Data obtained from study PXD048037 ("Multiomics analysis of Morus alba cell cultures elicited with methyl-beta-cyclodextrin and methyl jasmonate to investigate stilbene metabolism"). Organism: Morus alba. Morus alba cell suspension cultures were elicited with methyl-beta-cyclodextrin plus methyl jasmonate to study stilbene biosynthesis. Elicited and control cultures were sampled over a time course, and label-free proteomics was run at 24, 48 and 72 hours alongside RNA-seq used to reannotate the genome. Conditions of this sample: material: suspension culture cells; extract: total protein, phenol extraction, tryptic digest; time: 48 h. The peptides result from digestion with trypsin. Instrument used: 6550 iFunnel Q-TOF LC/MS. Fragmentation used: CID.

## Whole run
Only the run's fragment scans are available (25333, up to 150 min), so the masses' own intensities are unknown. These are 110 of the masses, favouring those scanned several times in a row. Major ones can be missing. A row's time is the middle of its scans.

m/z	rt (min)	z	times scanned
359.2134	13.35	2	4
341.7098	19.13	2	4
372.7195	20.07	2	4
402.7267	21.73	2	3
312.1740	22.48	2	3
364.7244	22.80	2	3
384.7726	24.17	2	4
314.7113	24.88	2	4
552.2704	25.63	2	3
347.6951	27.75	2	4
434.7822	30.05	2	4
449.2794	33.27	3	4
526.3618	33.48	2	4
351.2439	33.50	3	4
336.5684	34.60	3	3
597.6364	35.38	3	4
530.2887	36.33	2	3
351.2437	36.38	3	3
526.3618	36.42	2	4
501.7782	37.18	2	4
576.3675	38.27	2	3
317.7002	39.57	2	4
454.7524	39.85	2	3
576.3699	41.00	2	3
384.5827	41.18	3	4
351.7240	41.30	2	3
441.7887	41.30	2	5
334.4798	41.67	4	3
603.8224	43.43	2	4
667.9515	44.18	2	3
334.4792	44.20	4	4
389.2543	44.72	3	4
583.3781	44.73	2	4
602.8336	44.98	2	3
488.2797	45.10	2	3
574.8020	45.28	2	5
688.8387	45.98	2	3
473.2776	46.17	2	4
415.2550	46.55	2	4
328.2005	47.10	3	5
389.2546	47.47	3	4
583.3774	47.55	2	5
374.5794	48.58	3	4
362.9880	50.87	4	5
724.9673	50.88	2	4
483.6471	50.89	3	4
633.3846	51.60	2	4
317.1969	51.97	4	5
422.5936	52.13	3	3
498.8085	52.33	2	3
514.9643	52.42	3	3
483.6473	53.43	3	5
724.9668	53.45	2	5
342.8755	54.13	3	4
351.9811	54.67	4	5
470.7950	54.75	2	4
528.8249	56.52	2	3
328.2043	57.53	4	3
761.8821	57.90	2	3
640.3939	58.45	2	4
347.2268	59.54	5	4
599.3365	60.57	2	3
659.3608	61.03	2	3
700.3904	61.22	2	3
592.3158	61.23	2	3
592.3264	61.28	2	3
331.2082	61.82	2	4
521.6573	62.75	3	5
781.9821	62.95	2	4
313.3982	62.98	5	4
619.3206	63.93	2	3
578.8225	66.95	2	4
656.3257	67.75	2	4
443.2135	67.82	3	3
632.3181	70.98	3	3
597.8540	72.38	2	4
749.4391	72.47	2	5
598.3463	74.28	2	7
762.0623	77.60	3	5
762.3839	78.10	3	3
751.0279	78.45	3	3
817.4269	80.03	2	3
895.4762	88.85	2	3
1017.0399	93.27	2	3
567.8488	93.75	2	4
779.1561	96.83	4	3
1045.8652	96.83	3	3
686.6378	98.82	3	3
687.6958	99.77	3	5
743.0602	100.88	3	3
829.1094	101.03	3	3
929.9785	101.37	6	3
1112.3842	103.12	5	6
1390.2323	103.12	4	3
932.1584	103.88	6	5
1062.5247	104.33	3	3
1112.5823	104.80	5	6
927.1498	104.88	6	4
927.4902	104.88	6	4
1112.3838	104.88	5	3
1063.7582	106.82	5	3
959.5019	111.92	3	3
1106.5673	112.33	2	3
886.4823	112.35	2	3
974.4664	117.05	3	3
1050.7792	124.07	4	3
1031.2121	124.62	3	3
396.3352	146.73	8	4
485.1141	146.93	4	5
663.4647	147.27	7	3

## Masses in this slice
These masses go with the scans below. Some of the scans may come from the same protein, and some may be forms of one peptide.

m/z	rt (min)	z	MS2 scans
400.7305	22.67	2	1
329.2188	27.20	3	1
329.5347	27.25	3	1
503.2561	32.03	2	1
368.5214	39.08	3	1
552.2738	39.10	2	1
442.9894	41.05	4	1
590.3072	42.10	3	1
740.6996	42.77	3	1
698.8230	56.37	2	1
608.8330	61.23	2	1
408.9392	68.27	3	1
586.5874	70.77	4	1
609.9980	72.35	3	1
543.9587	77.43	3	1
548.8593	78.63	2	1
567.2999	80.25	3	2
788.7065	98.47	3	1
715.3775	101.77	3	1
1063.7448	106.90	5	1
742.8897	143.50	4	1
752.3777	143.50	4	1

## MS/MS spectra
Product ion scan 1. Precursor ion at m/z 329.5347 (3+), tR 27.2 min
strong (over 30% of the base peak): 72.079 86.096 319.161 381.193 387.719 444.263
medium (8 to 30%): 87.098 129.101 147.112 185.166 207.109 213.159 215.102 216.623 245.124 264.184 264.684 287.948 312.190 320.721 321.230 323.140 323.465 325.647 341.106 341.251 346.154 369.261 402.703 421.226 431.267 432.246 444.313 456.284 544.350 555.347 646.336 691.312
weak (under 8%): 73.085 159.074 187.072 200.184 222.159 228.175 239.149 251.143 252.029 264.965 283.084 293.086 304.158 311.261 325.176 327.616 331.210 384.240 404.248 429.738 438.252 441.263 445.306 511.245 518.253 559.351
Proposed peptides:
1. VIKDVLGDK, secure
From: Heat shock cognate protein 80 (L484_020213, W9RXY8, Morus notabilis)
Annotation: [(147.11, "y1"), (319.16, "y3"), (432.25, "y4"), (216.62, "y4^2"), (646.34, "y6"), (387.72, "y7^2"), (444.26, "y8^2"), (213.16, "b2"), (341.25, "b3"), (456.28, "b4"), (555.35, "b5"), (129.10, "y1-18"), (185.17, "a2"), (215.10, "int. DV"), (72.08, "V immonium"), (86.10, "L/I immonium"), (87.10, "L/I immonium+i")]

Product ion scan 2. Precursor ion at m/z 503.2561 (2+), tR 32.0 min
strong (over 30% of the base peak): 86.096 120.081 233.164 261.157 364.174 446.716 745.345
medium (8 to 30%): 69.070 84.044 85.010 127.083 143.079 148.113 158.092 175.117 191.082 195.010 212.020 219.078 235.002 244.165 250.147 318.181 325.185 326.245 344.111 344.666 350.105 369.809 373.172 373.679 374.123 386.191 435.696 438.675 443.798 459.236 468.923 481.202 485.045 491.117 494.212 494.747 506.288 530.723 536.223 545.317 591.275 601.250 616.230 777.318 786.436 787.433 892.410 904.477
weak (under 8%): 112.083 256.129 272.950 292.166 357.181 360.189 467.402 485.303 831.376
Proposed peptides:
1. LFGPETADR, probable
From: Red chlorophyll catabolite reductase (L484_011073, W9QU20, Morus notabilis)
Annotation: [(175.12, "y1"), (591.28, "y5"), (344.67, "y6^2"), (745.35, "y7"), (373.17, "y7^2"), (892.41, "y8"), (446.72, "y8^2"), (261.16, "b2"), (318.18, "b3"), (831.38, "b8"), (158.09, "y1-17"), (364.17, "y7-18^2"), (233.16, "a2"), (494.75, "precursor-17^2"), (84.04, "E-18 immonium"), (86.10, "L/I immonium"), (120.08, "F immonium")]

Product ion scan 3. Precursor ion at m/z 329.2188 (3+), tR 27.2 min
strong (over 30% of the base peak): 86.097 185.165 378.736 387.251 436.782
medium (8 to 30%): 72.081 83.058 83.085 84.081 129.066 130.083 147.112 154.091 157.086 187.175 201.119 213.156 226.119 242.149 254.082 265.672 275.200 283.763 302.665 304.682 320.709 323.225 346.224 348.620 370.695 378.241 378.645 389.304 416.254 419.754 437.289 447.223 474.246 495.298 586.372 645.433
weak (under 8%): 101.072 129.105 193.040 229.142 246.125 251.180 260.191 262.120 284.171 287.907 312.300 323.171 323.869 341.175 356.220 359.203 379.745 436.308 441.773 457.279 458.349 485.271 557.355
Proposed peptides:
1. LVQGSLLKK, uncertain
From: DNA sliding clamp PCNA (L484_022083, W9RPL7, Morus notabilis), if the peptide is right
Annotation: [(147.11, "y1"), (645.43, "y6"), (387.25, "y7^2"), (436.78, "y8^2"), (213.16, "b2"), (485.27, "b5"), (378.24, "y7-18^2"), (378.74, "y7-17^2"), (185.17, "a2"), (457.28, "a5"), (72.08, "V immonium"), (84.08, "K-17 immonium"), (86.10, "L/I immonium"), (101.07, "Q immonium")]

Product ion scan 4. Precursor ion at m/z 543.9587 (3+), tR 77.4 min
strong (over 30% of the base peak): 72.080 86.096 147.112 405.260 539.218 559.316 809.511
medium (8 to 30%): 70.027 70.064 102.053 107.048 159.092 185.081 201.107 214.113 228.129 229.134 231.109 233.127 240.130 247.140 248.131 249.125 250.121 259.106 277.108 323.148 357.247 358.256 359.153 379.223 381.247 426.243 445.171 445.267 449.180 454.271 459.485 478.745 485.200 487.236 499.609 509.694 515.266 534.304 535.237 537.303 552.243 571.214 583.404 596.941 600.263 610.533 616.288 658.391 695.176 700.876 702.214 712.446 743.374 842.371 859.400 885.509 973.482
Proposed peptides:
1. ASAETWVNLVNGLQK, secure
From: beta-glucosidase (L484_009351, W9RE06, Morus notabilis)
Annotation: [(147.11, "y1"), (559.32, "y5"), (885.51, "y8"), (700.88, "y12^2"), (359.15, "b4"), (72.08, "V immonium"), (86.10, "L/I immonium"), (102.05, "E immonium"), (159.09, "W immonium")]

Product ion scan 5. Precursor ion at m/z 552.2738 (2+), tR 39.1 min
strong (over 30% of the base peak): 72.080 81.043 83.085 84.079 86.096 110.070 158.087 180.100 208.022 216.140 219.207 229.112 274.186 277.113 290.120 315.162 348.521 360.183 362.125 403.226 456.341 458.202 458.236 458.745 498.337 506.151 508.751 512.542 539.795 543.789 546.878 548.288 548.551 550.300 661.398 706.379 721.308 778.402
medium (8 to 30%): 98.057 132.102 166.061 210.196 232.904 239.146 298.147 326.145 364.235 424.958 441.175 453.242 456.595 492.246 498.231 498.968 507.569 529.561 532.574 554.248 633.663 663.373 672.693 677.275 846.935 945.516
Proposed peptides:
1. STHDLFEVR, probable
From: Annexin (L484_022108, W9QYY2, Morus notabilis)
Annotation: [(274.19, "y2"), (403.23, "y3"), (550.30, "y4"), (663.37, "y5"), (778.40, "y6"), (458.24, "y7^2"), (326.15, "b3"), (441.18, "b4"), (554.25, "b5"), (298.15, "a3"), (72.08, "V immonium"), (86.10, "L/I immonium"), (110.07, "H immonium")]

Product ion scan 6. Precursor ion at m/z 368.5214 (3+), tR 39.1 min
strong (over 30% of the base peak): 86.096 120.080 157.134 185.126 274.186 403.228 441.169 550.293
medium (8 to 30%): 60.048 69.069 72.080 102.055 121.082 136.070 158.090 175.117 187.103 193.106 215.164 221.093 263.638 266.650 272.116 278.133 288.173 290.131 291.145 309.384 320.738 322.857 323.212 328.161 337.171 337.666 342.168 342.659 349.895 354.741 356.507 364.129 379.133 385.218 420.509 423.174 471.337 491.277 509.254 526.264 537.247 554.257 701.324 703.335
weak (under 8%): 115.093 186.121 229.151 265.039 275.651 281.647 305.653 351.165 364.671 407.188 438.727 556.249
The same neutral mass as scan 5, in a different charge state and at about the same time. Recurring here: scan 5's b4, b5, y2, y3 and y4.
Proposed peptides:
1. STHDLFEVR, secure
From: Annexin (L484_022108, W9QYY2, Morus notabilis)
Annotation: [(175.12, "y1"), (274.19, "y2"), (403.23, "y3"), (550.29, "y4"), (275.65, "y4^2"), (441.17, "b4"), (221.09, "b4^2"), (554.26, "b5"), (701.32, "b6"), (351.17, "b6^2"), (158.09, "y1-17"), (385.22, "y3-18"), (266.65, "y4-18^2"), (72.08, "V immonium"), (86.10, "L/I immonium"), (102.06, "E immonium"), (120.08, "F immonium"), (121.08, "F immonium+i")]

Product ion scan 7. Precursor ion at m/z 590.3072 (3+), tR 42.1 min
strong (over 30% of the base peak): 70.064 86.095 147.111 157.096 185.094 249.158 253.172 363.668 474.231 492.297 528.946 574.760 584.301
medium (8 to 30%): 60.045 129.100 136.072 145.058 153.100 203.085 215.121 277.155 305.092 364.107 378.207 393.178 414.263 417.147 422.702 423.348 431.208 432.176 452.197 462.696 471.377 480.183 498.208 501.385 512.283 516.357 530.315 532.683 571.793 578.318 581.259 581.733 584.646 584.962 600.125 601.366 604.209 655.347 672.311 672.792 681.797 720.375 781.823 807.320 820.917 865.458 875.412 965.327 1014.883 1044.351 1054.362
Proposed peptides:
1. SPFQEHTDLLAKPTGK, favoured
From: Small ribosomal subunit protein uS5 (L484_005567, W9QVZ3, Morus notabilis), if the peptide is right
Annotation: [(147.11, "y1"), (601.37, "y6"), (414.26, "y8^2"), (655.35, "y12^2"), (528.95, "y14^3"), (185.09, "b2"), (363.67, "b6^2"), (129.10, "y1-18"), (462.70, "b8-18^2"), (60.05, "a1"), (157.10, "a2"), (584.30, "precursor-18^3"), (584.65, "precursor-17^3"), (70.06, "P immonium"), (86.10, "L/I immonium")]

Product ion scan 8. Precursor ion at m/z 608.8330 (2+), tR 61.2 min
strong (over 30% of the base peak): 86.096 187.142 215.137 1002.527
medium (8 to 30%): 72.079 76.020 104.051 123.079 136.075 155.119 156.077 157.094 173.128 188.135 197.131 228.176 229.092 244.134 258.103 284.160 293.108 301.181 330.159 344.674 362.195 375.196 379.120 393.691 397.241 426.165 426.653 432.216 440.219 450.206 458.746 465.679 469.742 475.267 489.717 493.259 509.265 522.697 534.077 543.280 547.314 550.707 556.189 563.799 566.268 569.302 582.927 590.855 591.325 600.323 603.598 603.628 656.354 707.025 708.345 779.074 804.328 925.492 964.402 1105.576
Proposed peptides: no confident match

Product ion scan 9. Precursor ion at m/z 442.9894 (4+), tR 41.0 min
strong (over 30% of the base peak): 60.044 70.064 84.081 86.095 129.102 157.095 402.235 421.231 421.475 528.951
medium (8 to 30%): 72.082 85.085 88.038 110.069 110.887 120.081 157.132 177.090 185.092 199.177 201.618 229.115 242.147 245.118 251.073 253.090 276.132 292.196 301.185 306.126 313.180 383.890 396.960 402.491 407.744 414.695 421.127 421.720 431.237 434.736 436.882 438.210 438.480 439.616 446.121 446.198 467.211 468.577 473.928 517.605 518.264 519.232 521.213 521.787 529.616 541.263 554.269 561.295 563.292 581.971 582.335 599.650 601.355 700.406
Proposed peptides:
1. SPFQEHTDLLAKPTGK, probable
From: Small ribosomal subunit protein uS5 (L484_005567, W9QVZ3, Morus notabilis)
Annotation: [(402.24, "y4"), (201.62, "y4^2"), (601.36, "y6"), (301.19, "y6^2"), (528.95, "y14^3"), (396.96, "y14^4"), (561.30, "y15^3"), (185.09, "b2"), (129.10, "y1-18"), (582.34, "y11-17^2"), (519.23, "b9-18^2"), (60.04, "a1"), (157.10, "a2"), (438.48, "precursor-18^4"), (70.06, "P immonium"), (84.08, "K-17 immonium"), (86.10, "L/I immonium"), (88.04, "D immonium"), (110.07, "H immonium"), (120.08, "F immonium")]

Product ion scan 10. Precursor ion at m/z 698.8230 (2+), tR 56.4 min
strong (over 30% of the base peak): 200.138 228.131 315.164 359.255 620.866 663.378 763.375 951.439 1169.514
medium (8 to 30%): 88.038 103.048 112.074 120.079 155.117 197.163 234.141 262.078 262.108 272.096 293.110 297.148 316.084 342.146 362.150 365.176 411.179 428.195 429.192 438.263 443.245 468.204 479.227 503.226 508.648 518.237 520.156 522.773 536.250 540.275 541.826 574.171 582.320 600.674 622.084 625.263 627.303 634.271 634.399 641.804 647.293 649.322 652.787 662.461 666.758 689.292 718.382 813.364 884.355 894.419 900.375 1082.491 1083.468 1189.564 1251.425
Proposed peptides:
1. NLSMGMNLGNMSK, secure
From: DNA sliding clamp PCNA (L484_022083, W9RPL7, Morus notabilis)
Annotation: [(234.14, "y2"), (479.23, "y4"), (536.25, "y5"), (649.32, "y6"), (763.38, "y7"), (894.42, "y8"), (951.44, "y9"), (1082.49, "y10"), (1169.51, "y11"), (641.80, "y12^2"), (228.13, "b2"), (315.16, "b3"), (503.23, "b5"), (634.27, "b6"), (518.24, "y5-18"), (428.20, "b4-18"), (200.14, "a2")]

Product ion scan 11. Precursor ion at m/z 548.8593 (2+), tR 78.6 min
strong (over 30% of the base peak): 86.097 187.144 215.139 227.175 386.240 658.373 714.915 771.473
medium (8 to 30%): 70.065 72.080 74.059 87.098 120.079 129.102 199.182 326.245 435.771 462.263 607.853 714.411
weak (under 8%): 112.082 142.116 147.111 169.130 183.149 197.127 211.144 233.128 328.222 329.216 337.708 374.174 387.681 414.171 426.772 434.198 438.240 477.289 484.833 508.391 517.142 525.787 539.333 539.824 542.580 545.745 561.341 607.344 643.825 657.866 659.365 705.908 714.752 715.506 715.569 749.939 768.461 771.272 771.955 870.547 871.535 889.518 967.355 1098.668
Proposed peptides:
1. LLVPLVSSLR, secure
From: Annexin (L484_022108, W9QYY2, Morus notabilis)
Annotation: [(462.26, "y4"), (561.34, "y5"), (337.71, "y6^2"), (771.47, "y7"), (386.24, "y7^2"), (870.55, "y8"), (435.77, "y8^2"), (227.18, "b2"), (326.25, "b3"), (426.77, "y8-18^2"), (199.18, "a2"), (183.15, "int. PL-28"), (197.13, "int. VP"), (211.14, "int. PL"), (70.07, "P immonium"), (72.08, "V immonium"), (86.10, "L/I immonium")]

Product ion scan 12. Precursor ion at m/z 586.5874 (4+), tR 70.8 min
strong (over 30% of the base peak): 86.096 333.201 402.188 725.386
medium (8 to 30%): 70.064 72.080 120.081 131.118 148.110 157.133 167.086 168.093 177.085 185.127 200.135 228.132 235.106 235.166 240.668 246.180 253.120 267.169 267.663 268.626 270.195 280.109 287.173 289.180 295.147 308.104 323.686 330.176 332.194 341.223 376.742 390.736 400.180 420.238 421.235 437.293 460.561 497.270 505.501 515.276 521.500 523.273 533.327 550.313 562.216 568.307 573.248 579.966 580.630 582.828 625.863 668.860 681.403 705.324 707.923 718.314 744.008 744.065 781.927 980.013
Proposed peptides:
1. IRLPSNVLNSPEKDFVISSVK as its M+1 isotope, uncertain
From: ER membrane protein complex subunit 10 (L484_005580, W9S3W5, Morus notabilis), if the peptide is right
Annotation: [(246.18, "y2"), (420.24, "y4"), (533.33, "y5"), (267.17, "y5^2"), (725.39, "y13^2"), (781.93, "y14^2"), (270.20, "b2"), (240.67, "b4^2"), (681.40, "b6"), (390.74, "b7^2"), (332.19, "b6-18^2"), (70.06, "P immonium"), (72.08, "V immonium"), (86.10, "L/I immonium"), (120.08, "F immonium")]

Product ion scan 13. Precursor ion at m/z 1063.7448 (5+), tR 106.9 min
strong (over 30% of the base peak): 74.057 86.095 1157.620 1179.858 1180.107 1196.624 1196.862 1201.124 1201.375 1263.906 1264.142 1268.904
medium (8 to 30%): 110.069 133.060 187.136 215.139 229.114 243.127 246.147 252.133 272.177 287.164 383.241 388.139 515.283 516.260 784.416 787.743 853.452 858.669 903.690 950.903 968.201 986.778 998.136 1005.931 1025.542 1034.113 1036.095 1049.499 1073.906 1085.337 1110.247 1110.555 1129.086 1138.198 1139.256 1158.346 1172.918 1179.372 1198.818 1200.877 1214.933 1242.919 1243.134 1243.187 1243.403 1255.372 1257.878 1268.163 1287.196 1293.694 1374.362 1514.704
Proposed peptides: no reliable match

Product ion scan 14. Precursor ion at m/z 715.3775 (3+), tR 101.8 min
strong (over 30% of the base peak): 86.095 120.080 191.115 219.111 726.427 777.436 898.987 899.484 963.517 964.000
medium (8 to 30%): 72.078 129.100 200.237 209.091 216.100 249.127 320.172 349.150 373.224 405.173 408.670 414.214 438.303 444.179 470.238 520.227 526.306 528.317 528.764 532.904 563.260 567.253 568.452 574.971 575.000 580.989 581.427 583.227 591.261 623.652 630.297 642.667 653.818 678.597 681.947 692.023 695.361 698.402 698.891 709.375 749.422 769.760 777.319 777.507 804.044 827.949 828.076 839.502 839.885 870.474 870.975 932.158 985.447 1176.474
Proposed peptides:
1. AFEGWGTNESLIISILTHR, probable
From: Annexin (L484_022108, W9QYY2, Morus notabilis)
Annotation: [(526.31, "y4"), (726.43, "y6"), (839.50, "y7"), (698.40, "y12^2"), (777.44, "y14^2"), (870.47, "y15^2"), (898.99, "y16^2"), (963.52, "y17^2"), (219.11, "b2"), (405.17, "b4"), (591.26, "b5"), (191.12, "a2"), (563.26, "a5"), (709.38, "precursor-18^3"), (86.10, "L/I immonium"), (120.08, "F immonium"), (870.98, "y15^2+i"), (899.48, "y16^2+i")]

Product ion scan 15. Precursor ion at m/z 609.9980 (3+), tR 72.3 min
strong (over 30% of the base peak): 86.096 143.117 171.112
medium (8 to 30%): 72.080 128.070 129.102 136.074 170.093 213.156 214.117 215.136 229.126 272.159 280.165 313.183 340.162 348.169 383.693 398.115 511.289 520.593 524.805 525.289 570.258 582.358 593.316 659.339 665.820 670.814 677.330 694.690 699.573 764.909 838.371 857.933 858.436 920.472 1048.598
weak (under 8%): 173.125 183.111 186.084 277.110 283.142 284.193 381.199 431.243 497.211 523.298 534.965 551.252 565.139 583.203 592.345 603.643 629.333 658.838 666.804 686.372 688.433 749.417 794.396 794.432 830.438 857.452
Proposed peptides:
1. GLLDIHMPAYVDSIRK, probable
From: beta-glucosidase (L484_009351, W9RE06, Morus notabilis)
Annotation: [(1048.60, "y9"), (658.84, "y11^2"), (171.11, "b2"), (284.19, "b3"), (129.10, "y1-18"), (143.12, "a2"), (72.08, "V immonium"), (86.10, "L/I immonium"), (136.07, "Y immonium"), (659.34, "y11^2+i")]

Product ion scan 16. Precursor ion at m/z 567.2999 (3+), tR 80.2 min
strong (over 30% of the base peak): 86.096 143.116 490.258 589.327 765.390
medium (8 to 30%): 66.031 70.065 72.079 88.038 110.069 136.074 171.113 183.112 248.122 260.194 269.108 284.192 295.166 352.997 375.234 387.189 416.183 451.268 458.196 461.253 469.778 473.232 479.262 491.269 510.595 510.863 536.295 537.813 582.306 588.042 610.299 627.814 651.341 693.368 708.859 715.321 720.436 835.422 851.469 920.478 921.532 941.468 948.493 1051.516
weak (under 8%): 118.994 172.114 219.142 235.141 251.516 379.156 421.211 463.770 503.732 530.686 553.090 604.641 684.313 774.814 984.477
Proposed peptides:
1. GLLDIHMPAYVDSIR, secure
From: beta-glucosidase (L484_009351, W9RE06, Morus notabilis)
Annotation: [(375.23, "y3"), (490.26, "y4"), (589.33, "y5"), (295.17, "y5^2"), (920.48, "y8"), (1051.52, "y9"), (651.34, "y11^2"), (708.86, "y12^2"), (765.39, "y13^2"), (510.60, "y13^3"), (171.11, "b2"), (284.19, "b3"), (948.49, "b9"), (473.23, "y4-17"), (143.12, "a2"), (479.26, "int. LDIH"), (70.07, "P immonium"), (72.08, "V immonium"), (86.10, "L/I immonium"), (88.04, "D immonium"), (110.07, "H immonium"), (136.07, "Y immonium")]

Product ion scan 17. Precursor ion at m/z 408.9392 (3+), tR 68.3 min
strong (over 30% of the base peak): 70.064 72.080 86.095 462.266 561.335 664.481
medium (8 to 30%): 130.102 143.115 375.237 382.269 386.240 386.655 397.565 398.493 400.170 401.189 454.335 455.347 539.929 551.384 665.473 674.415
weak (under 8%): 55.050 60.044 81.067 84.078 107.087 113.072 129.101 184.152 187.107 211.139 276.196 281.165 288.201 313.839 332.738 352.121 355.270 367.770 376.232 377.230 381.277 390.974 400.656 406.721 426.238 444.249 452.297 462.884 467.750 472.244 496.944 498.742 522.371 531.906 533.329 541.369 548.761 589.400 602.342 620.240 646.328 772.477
Relative to scan 11, the neutral mass is about 128.09 Da heavier. Recurring here: scan 11's y4, y5 and y7^2. Moved by the same mass: scan 11's b2 to 355.27 (b3 here), b3 to 454.34 (b4 here).
Proposed peptides:
1. KLLVPLVSSLR, secure
From: Annexin (L484_022108, W9QYY2, Morus notabilis)
Annotation: [(288.20, "y2"), (375.24, "y3"), (462.27, "y4"), (561.34, "y5"), (281.17, "y5^2"), (674.42, "y6"), (386.24, "y7^2"), (355.27, "b3"), (454.34, "b4"), (551.38, "b5"), (276.20, "b5^2"), (664.48, "b6"), (332.74, "b6^2"), (382.27, "b7^2"), (444.25, "y4-18"), (377.23, "y7-18^2"), (187.11, "int. VS"), (60.04, "S immonium"), (70.06, "P immonium"), (72.08, "V immonium"), (86.10, "L/I immonium")]

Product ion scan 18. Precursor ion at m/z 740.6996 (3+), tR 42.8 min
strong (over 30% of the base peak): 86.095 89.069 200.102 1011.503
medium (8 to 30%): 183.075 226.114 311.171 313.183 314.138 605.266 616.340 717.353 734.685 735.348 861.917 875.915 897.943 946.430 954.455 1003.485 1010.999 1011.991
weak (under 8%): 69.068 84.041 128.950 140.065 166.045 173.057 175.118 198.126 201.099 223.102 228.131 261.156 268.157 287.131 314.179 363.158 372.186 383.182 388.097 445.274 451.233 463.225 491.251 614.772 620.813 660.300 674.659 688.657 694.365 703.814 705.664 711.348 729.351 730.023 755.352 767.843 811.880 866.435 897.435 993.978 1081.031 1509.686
Proposed peptides:
1. AQLNATLNHYNNSYGNAINK, probable
From: Annexin (L484_022108, W9QYY2, Morus notabilis)
Annotation: [(261.16, "y2"), (445.27, "y4"), (616.34, "y6"), (866.44, "y8"), (861.92, "y15^2"), (897.44, "y16^2"), (954.46, "y17^2"), (1011.00, "y18^2"), (200.10, "b2"), (313.18, "b3"), (620.81, "b11^2"), (183.08, "b2-17"), (734.69, "precursor-18^3"), (86.10, "L/I immonium")]

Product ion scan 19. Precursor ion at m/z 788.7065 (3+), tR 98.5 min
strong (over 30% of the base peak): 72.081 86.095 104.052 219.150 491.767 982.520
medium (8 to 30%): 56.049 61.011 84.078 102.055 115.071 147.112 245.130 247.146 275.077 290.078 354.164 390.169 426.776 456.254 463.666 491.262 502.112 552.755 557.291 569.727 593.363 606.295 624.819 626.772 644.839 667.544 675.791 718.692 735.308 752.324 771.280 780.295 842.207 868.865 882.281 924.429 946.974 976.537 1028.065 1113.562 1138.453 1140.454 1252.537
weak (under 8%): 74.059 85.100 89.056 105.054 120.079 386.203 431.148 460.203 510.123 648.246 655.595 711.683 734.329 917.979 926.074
Proposed peptides:
1. VFIMDNC(+57.02)EELMPEYLSFVK, probable
From: Heat shock cognate protein 80 (L484_020213, W9RXY8, Morus notabilis)
Annotation: [(147.11, "y1"), (74.06, "y1^2"), (593.36, "y5"), (982.52, "y8"), (491.77, "y8^2"), (1113.56, "y9"), (557.29, "y9^2"), (247.15, "b2"), (491.26, "b4"), (606.30, "b5"), (1138.45, "b9"), (219.15, "a2"), (245.13, "int. IM"), (290.08, "int. C(+57.02)E"), (72.08, "V immonium"), (86.10, "L/I immonium"), (102.06, "E immonium"), (104.05, "M immonium"), (120.08, "F immonium"), (105.05, "M immonium+i")]

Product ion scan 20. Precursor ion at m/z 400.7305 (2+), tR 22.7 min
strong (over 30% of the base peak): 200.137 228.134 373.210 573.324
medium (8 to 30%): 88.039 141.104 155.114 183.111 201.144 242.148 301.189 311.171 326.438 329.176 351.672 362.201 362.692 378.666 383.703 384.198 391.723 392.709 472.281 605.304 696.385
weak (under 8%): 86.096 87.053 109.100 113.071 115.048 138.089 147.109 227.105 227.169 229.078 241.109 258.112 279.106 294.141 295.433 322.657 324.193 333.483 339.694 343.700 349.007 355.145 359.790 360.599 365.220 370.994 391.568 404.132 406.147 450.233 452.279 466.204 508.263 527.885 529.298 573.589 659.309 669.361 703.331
Proposed peptides:
1. NLTVPEK, uncertain
From: Annexin (L484_022108, W9QYY2, Morus notabilis), if the peptide is right
Annotation: [(373.21, "y3"), (472.28, "y4"), (573.32, "y5"), (228.13, "b2"), (329.18, "b3"), (311.17, "b3-18"), (200.14, "a2"), (301.19, "a3"), (391.72, "precursor-18^2"), (86.10, "L/I immonium")]

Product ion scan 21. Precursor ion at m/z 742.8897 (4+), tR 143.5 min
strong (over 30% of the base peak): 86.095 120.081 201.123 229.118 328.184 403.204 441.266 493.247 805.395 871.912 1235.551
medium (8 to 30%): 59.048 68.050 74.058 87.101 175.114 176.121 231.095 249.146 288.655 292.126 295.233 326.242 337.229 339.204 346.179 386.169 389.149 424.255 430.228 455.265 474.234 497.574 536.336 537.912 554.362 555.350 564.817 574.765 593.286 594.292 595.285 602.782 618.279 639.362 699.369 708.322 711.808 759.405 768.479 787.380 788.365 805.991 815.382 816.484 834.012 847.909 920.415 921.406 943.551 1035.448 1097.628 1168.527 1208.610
Proposed peptides:
1. DLVLLLFETALLTSGFSLDDPNTFGNR, secure
From: Heat shock cognate protein 80 (L484_020213, W9RXY8, Morus notabilis)
Annotation: [(346.18, "y3"), (493.25, "y4"), (594.29, "y5"), (708.32, "y6"), (805.40, "y7"), (403.20, "y7^2"), (920.42, "y8"), (1035.45, "y9"), (574.77, "y10^2"), (1235.55, "y11"), (618.28, "y11^2"), (229.12, "b2"), (328.18, "b3"), (441.27, "b4"), (943.55, "b8"), (787.38, "y7-18"), (788.37, "y7-17"), (711.81, "y13-17^2"), (536.34, "b5-18"), (1097.63, "b10-18"), (201.12, "a2"), (231.10, "int. ET"), (292.13, "int. SGF"), (326.24, "int. LVL"), (74.06, "T immonium"), (86.10, "L/I immonium"), (120.08, "F immonium")]

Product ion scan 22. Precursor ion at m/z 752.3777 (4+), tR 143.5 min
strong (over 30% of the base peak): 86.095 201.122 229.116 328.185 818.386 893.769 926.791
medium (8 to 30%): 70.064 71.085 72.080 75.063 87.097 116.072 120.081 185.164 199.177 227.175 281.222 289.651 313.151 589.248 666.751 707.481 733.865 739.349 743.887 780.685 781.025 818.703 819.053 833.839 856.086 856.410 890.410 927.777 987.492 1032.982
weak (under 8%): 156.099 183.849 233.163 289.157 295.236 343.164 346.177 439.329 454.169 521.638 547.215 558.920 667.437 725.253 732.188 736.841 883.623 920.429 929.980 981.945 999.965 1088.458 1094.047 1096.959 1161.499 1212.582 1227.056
Proposed peptides:
1. DLVLLLFETALLTSGFSLDDPNTFGNR plus a potassium ion in place of a proton (+37.956 Da), site not determined, uncertain
From: Heat shock cognate protein 80 (L484_020213, W9RXY8, Morus notabilis), if the peptide is right
Annotation: [(289.16, "y2"), (346.18, "y3"), (920.43, "y8"), (981.95, "y18^2"), (1227.06, "y22^2"), (229.12, "b2"), (328.19, "b3"), (667.44, "b6"), (1088.46, "y20-17^2"), (1161.50, "y21-18^2"), (201.12, "a2"), (70.06, "P immonium"), (72.08, "V immonium"), (86.10, "L/I immonium"), (120.08, "F immonium")]

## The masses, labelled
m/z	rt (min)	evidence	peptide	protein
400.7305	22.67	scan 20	NLTVPEK (only a guess)	Annexin (W9QYY2), if the peptide is right
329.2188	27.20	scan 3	LVQGSLLKK (only a guess)	DNA sliding clamp PCNA (W9RPL7), if the peptide is right
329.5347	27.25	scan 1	VIKDVLGDK	Heat shock cognate protein 80 (W9RXY8)
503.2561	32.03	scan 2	LFGPETADR	Red chlorophyll catabolite reductase (W9QU20)
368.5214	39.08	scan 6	STHDLFEVR	Annexin (W9QYY2)
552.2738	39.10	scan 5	STHDLFEVR	Annexin (W9QYY2)
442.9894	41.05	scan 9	SPFQEHTDLLAKPTGK	Small ribosomal subunit protein uS5 (W9QVZ3)
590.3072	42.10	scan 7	SPFQEHTDLLAKPTGK (uncertain)	Small ribosomal subunit protein uS5 (W9QVZ3), if the peptide is right
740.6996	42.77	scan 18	AQLNATLNHYNNSYGNAINK	Annexin (W9QYY2)
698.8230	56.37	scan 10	NLSMGMNLGNMSK	DNA sliding clamp PCNA (W9RPL7)
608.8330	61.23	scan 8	unknown	-
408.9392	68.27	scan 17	KLLVPLVSSLR	Annexin (W9QYY2)
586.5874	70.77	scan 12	IRLPSNVLNSPEKDFVISSVK as its M+1 isotope (only a guess)	ER membrane protein complex subunit 10 (W9S3W5), if the peptide is right
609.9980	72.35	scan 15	GLLDIHMPAYVDSIRK	beta-glucosidase (W9RE06)
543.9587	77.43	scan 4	ASAETWVNLVNGLQK	beta-glucosidase (W9RE06)
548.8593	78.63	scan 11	LLVPLVSSLR	Annexin (W9QYY2)
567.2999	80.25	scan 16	GLLDIHMPAYVDSIR	beta-glucosidase (W9RE06)
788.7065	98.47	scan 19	VFIMDNC(+57.02)EELMPEYLSFVK	Heat shock cognate protein 80 (W9RXY8)
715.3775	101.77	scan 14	AFEGWGTNESLIISILTHR	Annexin (W9QYY2)
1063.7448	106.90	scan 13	unknown	-
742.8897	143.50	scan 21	DLVLLLFETALLTSGFSLDDPNTFGNR	Heat shock cognate protein 80 (W9RXY8)
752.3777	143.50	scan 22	DLVLLLFETALLTSGFSLDDPNTFGNR with a potassium ion in place of a proton (+37.956 Da); the site is not settled (only a guess)	Heat shock cognate protein 80 (W9RXY8), if the peptide is right

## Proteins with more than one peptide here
- Scans 1, 19 and 21: 3 peptides of Heat shock cognate protein 80 (L484_020213, W9RXY8, Morus notabilis). These scans cover residues 339-357, 545-553 and 632-658 of its 732 residues. Scan 22 may belong here too.
- Scans 4, 15 and 16: 3 peptides of beta-glucosidase (L484_009351, W9RE06, Morus notabilis). These scans cover residues 109-123 and 246-261 of its 620 residues.
- Scans 5, 6, 11, 14, 17 and 18: 5 peptides of Annexin (L484_022108, W9QYY2, Morus notabilis). These scans cover residues 23-41, 114-122, 147-157 and 199-218 of its 316 residues. Scan 20 may belong here too.